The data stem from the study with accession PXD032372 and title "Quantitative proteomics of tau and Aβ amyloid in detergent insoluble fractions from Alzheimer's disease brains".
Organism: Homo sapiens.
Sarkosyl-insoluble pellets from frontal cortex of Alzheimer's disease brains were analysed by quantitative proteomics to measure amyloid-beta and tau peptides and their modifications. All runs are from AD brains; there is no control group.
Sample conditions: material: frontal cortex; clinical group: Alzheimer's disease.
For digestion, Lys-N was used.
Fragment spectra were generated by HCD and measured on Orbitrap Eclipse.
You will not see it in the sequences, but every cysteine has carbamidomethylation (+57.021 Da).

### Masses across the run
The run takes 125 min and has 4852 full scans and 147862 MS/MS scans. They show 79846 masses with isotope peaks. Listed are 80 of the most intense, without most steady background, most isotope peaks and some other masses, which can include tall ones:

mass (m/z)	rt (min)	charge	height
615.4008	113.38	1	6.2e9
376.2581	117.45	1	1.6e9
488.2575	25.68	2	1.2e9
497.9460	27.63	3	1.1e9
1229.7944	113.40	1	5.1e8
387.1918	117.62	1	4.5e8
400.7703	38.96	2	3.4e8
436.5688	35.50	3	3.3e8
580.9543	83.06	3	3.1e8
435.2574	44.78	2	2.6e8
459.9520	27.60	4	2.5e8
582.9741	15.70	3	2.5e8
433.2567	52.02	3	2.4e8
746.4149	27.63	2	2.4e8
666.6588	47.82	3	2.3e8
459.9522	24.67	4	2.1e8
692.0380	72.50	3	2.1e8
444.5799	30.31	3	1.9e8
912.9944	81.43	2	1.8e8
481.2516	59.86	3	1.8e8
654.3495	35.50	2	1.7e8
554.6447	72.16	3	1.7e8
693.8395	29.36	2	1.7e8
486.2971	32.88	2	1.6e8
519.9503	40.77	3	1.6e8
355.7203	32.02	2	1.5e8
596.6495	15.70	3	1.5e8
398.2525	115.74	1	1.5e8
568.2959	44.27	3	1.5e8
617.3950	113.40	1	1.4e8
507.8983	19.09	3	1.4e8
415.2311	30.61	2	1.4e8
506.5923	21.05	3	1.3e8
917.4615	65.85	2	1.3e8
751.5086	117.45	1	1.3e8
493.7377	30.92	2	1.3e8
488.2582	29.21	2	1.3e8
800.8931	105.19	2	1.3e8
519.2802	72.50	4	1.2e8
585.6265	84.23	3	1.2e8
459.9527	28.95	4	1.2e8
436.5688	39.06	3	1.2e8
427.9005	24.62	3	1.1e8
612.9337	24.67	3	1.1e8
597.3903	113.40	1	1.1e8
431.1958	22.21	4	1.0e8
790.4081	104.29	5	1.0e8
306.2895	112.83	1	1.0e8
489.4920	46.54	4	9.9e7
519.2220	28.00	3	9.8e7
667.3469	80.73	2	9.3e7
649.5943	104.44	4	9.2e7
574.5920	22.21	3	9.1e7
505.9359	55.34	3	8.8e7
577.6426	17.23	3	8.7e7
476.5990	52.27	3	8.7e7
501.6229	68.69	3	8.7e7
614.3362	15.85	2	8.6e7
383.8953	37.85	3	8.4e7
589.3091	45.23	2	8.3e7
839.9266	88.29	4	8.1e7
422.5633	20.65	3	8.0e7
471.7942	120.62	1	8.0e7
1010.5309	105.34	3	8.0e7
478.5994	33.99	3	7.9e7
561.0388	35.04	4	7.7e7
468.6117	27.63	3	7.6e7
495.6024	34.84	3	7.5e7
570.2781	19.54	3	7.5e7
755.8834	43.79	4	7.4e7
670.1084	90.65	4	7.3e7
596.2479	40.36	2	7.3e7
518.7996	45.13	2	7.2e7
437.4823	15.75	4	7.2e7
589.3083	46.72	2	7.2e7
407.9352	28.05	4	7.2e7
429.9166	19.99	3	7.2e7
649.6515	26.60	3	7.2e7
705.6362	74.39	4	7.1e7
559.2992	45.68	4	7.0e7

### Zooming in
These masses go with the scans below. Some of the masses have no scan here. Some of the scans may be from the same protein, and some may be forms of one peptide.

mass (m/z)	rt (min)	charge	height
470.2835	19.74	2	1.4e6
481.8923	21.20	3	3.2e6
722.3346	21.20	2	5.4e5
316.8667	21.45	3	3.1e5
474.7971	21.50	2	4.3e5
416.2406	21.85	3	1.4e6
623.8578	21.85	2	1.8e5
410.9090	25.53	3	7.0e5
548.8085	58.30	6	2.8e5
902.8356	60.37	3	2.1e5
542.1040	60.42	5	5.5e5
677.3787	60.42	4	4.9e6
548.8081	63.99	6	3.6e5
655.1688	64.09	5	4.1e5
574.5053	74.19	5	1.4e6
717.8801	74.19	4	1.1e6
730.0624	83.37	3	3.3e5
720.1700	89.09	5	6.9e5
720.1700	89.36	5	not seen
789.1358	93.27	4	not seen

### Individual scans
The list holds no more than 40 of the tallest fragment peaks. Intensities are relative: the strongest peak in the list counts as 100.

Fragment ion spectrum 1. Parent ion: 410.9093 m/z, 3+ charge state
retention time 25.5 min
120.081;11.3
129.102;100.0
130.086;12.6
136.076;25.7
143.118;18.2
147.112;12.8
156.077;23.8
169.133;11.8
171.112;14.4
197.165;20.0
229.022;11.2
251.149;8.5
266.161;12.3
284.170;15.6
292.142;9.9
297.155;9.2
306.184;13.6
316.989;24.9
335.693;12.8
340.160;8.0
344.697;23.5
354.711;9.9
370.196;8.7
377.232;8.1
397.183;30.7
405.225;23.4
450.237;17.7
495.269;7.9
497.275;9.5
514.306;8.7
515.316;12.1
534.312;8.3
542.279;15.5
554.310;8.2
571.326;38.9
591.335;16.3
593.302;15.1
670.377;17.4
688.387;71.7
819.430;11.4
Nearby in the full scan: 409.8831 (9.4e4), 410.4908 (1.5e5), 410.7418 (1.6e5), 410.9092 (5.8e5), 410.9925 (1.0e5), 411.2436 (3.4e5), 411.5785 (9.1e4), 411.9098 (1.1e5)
Matched peaks: 129.102 is y1-H2O, 688.387 is y6, 344.697 is y6++, 405.225 is int(PGHI), 591.335 is y5, 284.170 is y2, 542.279 is int(PGHIH), 147.112 is y1, 130.086 is y1-NH3, 266.161 is y2-H2O, 819.430 is y7, 292.142 is int(PGH), 534.312 is y4, 495.269 is y9++
Interpretation: KIGIMPGHIHK, probability 99%
Probably mixed in: KRTQPPPKLPVGPSH, charge 4, m/z 410.49; its peaks: 156.077 is y1, 340.160 is y3, 397.183 is y4, 514.306 is b4, 593.302 is y6

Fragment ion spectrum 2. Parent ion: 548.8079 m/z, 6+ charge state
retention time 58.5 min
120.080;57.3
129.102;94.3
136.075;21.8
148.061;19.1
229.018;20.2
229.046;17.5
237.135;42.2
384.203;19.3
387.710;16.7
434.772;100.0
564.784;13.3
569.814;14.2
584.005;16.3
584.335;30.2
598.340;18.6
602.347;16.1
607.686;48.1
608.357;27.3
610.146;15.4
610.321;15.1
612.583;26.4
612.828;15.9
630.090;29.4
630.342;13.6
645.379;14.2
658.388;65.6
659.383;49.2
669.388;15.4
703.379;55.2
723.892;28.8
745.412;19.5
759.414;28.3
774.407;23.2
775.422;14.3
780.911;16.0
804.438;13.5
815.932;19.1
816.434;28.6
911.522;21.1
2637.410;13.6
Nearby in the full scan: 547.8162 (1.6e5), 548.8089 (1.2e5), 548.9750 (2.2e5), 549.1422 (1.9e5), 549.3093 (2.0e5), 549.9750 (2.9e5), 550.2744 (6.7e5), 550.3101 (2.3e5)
Matched peaks: 658.388 is b6, 120.080 is imm. F, 703.379 is y8, 584.335 is b12-NH3++, 759.414 is y24+++, 774.407 is y9, 148.061 is y1, 387.710 is y9++
Interpretation: KPVVSFIAGLTAPPGRRM[+15.9949]GHAGAIIAGGKGGAKE, probability 60%

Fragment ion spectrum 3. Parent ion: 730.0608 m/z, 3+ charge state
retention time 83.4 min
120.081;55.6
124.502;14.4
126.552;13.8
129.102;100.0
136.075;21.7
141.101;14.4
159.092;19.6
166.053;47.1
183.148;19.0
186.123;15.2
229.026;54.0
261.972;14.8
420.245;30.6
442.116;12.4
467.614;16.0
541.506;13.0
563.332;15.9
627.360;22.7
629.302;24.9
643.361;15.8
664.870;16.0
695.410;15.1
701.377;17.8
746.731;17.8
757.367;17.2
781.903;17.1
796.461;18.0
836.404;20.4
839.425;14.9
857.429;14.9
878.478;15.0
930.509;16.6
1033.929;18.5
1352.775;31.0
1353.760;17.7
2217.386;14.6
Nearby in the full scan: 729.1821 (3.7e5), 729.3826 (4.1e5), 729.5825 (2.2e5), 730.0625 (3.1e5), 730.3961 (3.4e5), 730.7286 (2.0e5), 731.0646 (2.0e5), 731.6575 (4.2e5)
Matched peaks: 120.081 is imm. F, 166.053 is y1, 1352.775 is b13, 627.360 is b12++, 836.404 is y7, 796.461 is b8, 695.410 is b7, 141.101 is b3-H2O++
Interpretation: KAVGPEITKTDLVPAFQNLM[+15.9949], probability 90%

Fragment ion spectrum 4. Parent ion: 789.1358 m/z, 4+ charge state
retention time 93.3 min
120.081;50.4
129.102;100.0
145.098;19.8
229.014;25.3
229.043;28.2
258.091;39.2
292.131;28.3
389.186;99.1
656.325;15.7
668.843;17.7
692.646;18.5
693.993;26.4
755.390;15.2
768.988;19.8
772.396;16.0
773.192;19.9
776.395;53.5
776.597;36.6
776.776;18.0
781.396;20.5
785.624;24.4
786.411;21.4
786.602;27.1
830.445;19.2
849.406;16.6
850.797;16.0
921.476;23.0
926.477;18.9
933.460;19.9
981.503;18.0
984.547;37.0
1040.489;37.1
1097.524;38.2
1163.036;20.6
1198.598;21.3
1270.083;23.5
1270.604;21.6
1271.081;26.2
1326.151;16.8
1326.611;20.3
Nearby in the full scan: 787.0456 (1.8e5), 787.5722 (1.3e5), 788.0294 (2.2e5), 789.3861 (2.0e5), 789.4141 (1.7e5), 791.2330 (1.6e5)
Matched peaks: 389.186 is y3, 120.081 is imm. F, 1040.489 is b17++, 292.131 is y2, 693.993 is b17+++, 1270.083 is b21++, 1326.611 is b22++, 830.445 is y7
Interpretation: KVKEFCENLSADCRENVIMSQILPCI, probability 60%

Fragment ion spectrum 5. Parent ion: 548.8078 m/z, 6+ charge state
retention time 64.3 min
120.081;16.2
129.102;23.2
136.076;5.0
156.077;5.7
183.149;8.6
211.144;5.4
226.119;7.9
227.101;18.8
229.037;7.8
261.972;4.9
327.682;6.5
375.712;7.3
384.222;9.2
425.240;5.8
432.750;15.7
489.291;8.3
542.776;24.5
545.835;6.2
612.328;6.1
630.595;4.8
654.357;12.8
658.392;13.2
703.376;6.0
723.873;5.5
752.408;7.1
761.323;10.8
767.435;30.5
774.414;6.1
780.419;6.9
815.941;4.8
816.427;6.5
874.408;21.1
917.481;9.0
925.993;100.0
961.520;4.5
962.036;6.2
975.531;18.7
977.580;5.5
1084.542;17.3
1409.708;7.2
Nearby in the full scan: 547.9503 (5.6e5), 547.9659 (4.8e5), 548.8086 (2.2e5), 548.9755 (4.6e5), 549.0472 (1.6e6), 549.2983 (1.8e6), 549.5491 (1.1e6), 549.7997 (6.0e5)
Matched peaks: 120.081 is imm. F, 658.392 is b6, 774.414 is y9, 703.376 is y8
Interpretation: KPVVSFIAGLTAPPGRRM[+15.9949]GHAGAIIAGGKGGAKE, probability 60%

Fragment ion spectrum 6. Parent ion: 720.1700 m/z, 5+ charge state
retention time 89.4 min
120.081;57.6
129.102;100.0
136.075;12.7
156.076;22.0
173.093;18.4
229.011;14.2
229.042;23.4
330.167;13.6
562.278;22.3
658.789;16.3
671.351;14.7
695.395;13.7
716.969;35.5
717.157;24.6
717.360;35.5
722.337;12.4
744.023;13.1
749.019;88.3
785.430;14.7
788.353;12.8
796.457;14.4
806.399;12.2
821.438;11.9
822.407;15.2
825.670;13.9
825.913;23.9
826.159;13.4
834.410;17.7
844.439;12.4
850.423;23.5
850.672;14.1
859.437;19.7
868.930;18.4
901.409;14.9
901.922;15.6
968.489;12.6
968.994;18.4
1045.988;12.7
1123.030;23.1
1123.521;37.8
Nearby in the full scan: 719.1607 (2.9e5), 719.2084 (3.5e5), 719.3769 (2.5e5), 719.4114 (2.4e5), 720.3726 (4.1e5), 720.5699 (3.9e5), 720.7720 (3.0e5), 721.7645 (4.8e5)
Matched peaks: 749.019 is y20+++, 120.081 is imm. F, 1123.030 is y20++, 156.076 is y1, 822.407 is y8-H2O, 901.409 is y16++, 671.351 is int(PAFQNL), 796.457 is b8, 695.395 is b7, 330.167 is int(TDL), 722.337 is y13++
Interpretation: KAVGPEITKTDLVPAFQNLMKDCEAEVRAAASH, probability 60%

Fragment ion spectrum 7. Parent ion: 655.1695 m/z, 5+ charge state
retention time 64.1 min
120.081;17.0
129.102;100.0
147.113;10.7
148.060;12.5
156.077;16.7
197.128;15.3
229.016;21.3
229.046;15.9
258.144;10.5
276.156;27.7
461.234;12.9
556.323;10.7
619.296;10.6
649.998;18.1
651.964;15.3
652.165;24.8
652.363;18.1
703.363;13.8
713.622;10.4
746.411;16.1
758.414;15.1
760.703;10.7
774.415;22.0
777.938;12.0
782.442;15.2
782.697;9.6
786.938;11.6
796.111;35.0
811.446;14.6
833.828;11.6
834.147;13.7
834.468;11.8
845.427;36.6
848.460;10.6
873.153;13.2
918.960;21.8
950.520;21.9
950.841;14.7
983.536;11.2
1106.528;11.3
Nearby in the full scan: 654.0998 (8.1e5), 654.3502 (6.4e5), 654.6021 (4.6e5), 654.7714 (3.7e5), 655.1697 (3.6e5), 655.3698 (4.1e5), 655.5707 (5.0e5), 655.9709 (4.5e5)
Matched peaks: 276.156 is y2, 774.415 is y9, 120.081 is imm. F, 703.363 is y8, 461.234 is y5, 148.060 is y1, 834.468 is y27+++, 983.536 is y11-NH3, 258.144 is y2-H2O
Interpretation: KPVVSFIAGLTAPPGRRMGHAGAIIAGGKGGAKE, probability 60%

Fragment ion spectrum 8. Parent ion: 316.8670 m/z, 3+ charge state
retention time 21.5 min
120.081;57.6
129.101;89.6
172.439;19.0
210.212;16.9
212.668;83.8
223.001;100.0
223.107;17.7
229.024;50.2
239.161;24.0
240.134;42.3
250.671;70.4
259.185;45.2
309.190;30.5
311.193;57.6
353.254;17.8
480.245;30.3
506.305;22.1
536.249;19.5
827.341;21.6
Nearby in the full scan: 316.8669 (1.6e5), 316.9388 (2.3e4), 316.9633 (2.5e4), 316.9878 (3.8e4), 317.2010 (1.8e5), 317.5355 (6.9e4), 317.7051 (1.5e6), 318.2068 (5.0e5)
Matched peaks: 129.101 is b2++, 311.193 is parent-NH3+++, 120.081 is imm. F, 480.245 is y4, 353.254 is b3-NH3, 223.107 is y2
Interpretation: KKLVEKFG, probability 90%

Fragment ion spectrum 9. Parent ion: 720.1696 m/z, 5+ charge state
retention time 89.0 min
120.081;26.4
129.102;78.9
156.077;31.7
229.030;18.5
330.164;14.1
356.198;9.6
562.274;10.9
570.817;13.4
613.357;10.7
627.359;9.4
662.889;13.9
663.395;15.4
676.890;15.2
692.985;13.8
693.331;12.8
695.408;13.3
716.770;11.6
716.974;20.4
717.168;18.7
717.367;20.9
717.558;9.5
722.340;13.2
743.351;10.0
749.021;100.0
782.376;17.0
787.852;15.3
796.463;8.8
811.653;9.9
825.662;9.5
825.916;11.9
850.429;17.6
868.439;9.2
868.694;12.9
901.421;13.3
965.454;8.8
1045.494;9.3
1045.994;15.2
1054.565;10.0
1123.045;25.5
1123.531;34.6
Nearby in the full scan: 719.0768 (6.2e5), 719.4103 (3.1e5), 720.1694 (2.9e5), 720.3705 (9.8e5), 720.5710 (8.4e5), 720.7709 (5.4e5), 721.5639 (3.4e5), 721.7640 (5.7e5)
Against scan 3, this peptide measures about 1408.65 Da heavier. Shared peaks include scan 3's b7, b8 and b12++.
Matched peaks: 749.021 is y20+++, 156.077 is y1, 120.081 is imm. F, 1123.045 is y20++, 717.367 is parent-NH3^5 3rd isotope, 716.974 is parent-NH3^5 isotope, 717.168 is parent-NH3^5 2nd isotope, 787.852 is y14++, 676.890 is b13++, 330.164 is int(TDL), 692.985 is y18+++, 570.817 is b11++, 695.408 is b7, 901.421 is y16++, 722.340 is y13++, 716.770 is parent-NH3^5, 356.198 is y7++, 627.359 is b12++, 796.463 is b8, 965.454 is y17++
Interpretation: KAVGPEITKTDLVPAFQNLMKDCEAEVRAAASH, probability 90%

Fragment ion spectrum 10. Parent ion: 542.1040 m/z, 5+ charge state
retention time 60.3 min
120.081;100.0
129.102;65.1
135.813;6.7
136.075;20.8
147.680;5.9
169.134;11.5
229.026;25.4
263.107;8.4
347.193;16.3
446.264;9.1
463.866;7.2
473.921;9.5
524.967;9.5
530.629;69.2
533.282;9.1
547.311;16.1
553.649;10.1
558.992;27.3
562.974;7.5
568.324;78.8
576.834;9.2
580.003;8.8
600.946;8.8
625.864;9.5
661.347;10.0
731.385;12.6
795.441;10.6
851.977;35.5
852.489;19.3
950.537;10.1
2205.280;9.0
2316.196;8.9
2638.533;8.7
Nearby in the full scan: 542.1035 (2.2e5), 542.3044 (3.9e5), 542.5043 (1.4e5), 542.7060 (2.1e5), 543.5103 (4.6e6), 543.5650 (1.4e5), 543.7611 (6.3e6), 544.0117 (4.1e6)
Matched peaks: 120.081 is imm. F, 568.324 is b18+++, 530.629 is b17+++, 851.977 is b18++, 347.193 is y3, 547.311 is y5, 795.441 is b17++, 661.347 is y6, 473.921 is b15+++, 446.264 is y4
Interpretation: KLVGGTTPGKGGQTHLGLPVFNTVKEA, probability 90%

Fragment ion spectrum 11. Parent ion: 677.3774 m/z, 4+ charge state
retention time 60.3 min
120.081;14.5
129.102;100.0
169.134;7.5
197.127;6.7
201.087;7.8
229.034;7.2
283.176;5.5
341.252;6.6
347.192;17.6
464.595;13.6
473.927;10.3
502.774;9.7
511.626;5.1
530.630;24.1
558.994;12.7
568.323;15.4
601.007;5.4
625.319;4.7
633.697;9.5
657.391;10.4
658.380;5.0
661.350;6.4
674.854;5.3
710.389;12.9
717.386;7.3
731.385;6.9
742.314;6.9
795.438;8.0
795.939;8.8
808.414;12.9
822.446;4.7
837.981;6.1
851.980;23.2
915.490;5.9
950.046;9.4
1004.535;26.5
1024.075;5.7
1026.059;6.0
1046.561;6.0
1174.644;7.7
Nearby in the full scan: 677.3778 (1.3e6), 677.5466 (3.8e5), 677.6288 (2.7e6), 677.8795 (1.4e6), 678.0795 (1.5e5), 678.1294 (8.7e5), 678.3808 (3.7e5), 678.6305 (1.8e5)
The same neutral mass as scan 10, in a different charge state and at about the same time. The peaks in common include scan 10's b15+++, b17++, b17+++, b18++, b18+++, y3 and y6.
Matched peaks: 1004.535 is y9, 530.630 is b17+++, 851.980 is b18++, 347.192 is y3, 568.323 is b18+++, 120.081 is imm. F, 710.389 is b15++, 808.414 is y7, 657.391 is b7, 473.927 is b15+++, 502.774 is y9++, 633.697 is b20+++, 950.046 is b20++, 795.939 is b17++ isotope, 795.438 is b17++, 201.087 is y2-H2O, 1174.644 is y11, 169.134 is int(PV-CO), 197.127 is int(PV), 341.252 is b3, 661.350 is y6, 283.176 is int(PGK), 511.626 is b16+++, 822.446 is y25+++
Interpretation: KLVGGTTPGKGGQTHLGLPVFNTVKEA, probability 90%

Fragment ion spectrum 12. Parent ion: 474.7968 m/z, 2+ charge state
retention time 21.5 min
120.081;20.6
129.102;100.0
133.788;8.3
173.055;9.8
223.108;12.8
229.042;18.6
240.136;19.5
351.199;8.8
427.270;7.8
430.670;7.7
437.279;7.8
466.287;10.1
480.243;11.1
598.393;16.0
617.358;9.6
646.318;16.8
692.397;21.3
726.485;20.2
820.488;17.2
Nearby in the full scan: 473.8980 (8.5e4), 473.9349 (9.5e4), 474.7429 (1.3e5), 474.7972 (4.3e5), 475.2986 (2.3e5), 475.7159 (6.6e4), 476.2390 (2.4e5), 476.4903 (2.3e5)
Matched peaks: 692.397 is y6, 120.081 is imm. F, 726.485 is b6, 820.488 is y7, 598.393 is b5, 223.108 is y2, 480.243 is y4, 466.287 is parent-NH3++, 351.199 is y3, 437.279 is b7++
Interpretation: KKLVEKFG, probability 99%

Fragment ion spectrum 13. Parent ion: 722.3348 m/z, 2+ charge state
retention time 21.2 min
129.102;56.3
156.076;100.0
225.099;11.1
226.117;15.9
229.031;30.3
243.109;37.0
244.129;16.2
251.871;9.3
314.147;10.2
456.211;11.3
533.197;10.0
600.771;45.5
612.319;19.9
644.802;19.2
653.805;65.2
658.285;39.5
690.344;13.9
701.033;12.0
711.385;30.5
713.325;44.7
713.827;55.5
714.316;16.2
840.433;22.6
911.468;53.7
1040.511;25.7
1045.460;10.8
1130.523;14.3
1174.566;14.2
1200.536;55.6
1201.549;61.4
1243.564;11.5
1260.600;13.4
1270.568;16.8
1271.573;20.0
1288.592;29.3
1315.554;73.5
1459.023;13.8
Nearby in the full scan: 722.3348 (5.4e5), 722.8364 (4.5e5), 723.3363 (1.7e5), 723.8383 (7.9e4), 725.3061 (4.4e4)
Matched peaks: 156.076 is y1, 1315.554 is y12, 1201.549 is b11, 1200.536 is y11, 713.827 is parent-NH3++, 911.468 is y9, 600.771 is y11++, 713.325 is parent-H2O++, 658.285 is y12++, 243.109 is y2, 711.385 is y7, 1288.592 is b12, 1040.511 is y10, 840.433 is y8, 1271.573 is b12-NH3, 612.319 is y6, 644.802 is b12++, 1270.568 is b12-H2O, 244.129 is b2, 226.117 is b2-H2O, 1130.523 is b10, 1260.600 is a12, 225.099 is y2-H2O, 314.147 is y3, 533.197 is b4
Interpretation: KDCEAEVRAAASH, probability 99%

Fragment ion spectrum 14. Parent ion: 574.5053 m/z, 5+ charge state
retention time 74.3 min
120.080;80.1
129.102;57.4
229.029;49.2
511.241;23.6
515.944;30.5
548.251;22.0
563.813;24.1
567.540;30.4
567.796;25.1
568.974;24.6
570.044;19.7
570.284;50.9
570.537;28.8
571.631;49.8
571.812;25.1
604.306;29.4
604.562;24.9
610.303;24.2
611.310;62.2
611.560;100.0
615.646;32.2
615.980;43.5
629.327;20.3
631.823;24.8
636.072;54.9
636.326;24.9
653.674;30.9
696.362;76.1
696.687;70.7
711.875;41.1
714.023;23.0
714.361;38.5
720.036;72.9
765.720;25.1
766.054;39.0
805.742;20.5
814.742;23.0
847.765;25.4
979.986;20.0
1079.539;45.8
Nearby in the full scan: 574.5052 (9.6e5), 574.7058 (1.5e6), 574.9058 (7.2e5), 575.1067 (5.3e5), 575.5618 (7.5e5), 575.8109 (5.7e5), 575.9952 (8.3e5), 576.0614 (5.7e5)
Matched peaks: 120.080 is imm. F, 696.362 is b19+++, 720.036 is b20+++, 1079.539 is b20++, 615.980 is b17+++ isotope, 766.054 is b21+++ isotope, 615.646 is b17+++, 515.944 is b14+++, 847.765 is b23+++, 765.720 is b21+++, 814.742 is b22+++
Interpretation: KAVESLRAISHEHSPSDLEAHFVPLV, probability 85%

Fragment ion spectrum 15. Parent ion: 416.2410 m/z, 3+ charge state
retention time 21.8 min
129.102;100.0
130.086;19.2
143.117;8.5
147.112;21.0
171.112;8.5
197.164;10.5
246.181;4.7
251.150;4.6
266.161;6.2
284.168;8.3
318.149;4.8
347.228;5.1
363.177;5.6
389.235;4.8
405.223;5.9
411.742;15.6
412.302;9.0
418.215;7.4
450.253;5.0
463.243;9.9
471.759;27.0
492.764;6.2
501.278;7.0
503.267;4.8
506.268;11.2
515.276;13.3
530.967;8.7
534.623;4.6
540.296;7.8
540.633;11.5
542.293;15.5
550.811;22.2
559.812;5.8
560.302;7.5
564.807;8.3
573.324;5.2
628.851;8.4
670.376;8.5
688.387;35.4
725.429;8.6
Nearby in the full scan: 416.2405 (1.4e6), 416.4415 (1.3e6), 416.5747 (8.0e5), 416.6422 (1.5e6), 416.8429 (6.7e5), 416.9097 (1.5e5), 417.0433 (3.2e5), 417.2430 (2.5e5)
Compared with scan 1, this peptide measures about 16.00 Da heavier. The peaks in common include that scan's y1, y2 and y6. Moved by the same mass, divided by the ion's charge: scan 1's y9++ to 503.267.
Matched peaks: 129.102 is y1-H2O, 688.387 is y6, 550.811 is b10++, 147.112 is y1, 130.086 is y1-NH3, 542.293 is b5-NH3, 284.168 is y2, 418.215 is y7++, 266.161 is y2-H2O, 405.223 is int(PGHI), 559.812 is y10++, 503.267 is y9++, 318.149 is int(GIM[+15.9949])
Interpretation: KIGIM[+15.9949]PGHIHK, probability 99%

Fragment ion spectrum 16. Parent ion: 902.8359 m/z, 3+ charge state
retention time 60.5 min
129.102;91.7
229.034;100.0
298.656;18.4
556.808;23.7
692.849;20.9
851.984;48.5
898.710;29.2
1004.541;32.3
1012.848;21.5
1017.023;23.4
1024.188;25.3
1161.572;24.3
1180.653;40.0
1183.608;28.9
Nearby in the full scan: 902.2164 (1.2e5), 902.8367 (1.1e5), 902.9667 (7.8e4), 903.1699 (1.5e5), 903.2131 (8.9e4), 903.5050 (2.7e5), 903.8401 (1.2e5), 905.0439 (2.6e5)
Matched peaks: 851.984 is b18++, 1180.653 is b24++, 1004.541 is y9, 1183.608 is y24++
Interpretation: KLVGGTTPGKGGQTHLGLPVFNTVKEA, probability 60%

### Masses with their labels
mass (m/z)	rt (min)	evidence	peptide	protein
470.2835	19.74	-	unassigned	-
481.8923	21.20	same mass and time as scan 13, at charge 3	KDCEAEVRAAASH	PPP2R1A
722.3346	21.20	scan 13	KDCEAEVRAAASH	PPP2R1A
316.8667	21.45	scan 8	KKLVEKFG	PPP2R1A
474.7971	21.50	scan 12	KKLVEKFG	PPP2R1A
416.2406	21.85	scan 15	KIGIM[+15.9949]PGHIHK	SUCLG1
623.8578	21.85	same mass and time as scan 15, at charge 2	KIGIM[+15.9949]PGHIHK	SUCLG1
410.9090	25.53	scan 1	KIGIMPGHIHK	SUCLG1
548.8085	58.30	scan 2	KPVVSFIAGLTAPPGRRM[+15.9949]GHAGAIIAGGKGGAKE (uncertain)	SUCLG1, if the peptide is right
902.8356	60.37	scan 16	KLVGGTTPGKGGQTHLGLPVFNTVKEA (uncertain)	SUCLG1, if the peptide is right
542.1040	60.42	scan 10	KLVGGTTPGKGGQTHLGLPVFNTVKEA	SUCLG1
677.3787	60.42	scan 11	KLVGGTTPGKGGQTHLGLPVFNTVKEA	SUCLG1
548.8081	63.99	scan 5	KPVVSFIAGLTAPPGRRM[+15.9949]GHAGAIIAGGKGGAKE (uncertain)	SUCLG1, if the peptide is right
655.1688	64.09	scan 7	KPVVSFIAGLTAPPGRRMGHAGAIIAGGKGGAKE (uncertain)	SUCLG1, if the peptide is right
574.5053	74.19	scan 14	KAVESLRAISHEHSPSDLEAHFVPLV	PPP2R1A
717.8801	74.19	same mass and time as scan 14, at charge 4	KAVESLRAISHEHSPSDLEAHFVPLV	PPP2R1A
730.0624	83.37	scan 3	KAVGPEITKTDLVPAFQNLM[+15.9949]	PPP2R1A
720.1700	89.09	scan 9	KAVGPEITKTDLVPAFQNLMKDCEAEVRAAASH	PPP2R1A
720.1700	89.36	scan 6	KAVGPEITKTDLVPAFQNLMKDCEAEVRAAASH (uncertain)	PPP2R1A, if the peptide is right
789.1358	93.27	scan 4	KVKEFCENLSADCRENVIMSQILPCI (uncertain)	PPP2R1A, if the peptide is right

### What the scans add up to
- Scans 1, 10, 11 and 15: 2 peptides of Succinate--CoA ligase [ADP/GDP-forming] subunit alpha, mitochondrial (SUCLG1, P53597). These scans cover residues 81-107 and 182-192 of its 346 residues. Scans 2, 5, 7 and 16 may belong here too.
- Scans 3, 8, 9, 12, 13 and 14: 5 peptides of Serine/threonine-protein phosphatase 2A 65 kDa regulatory subunit A alpha isoform (PPP2R1A, P30153). These scans cover residues 107-132, 272-304 and 467-474 of its 589 residues. Scans 4 and 6 may belong here too.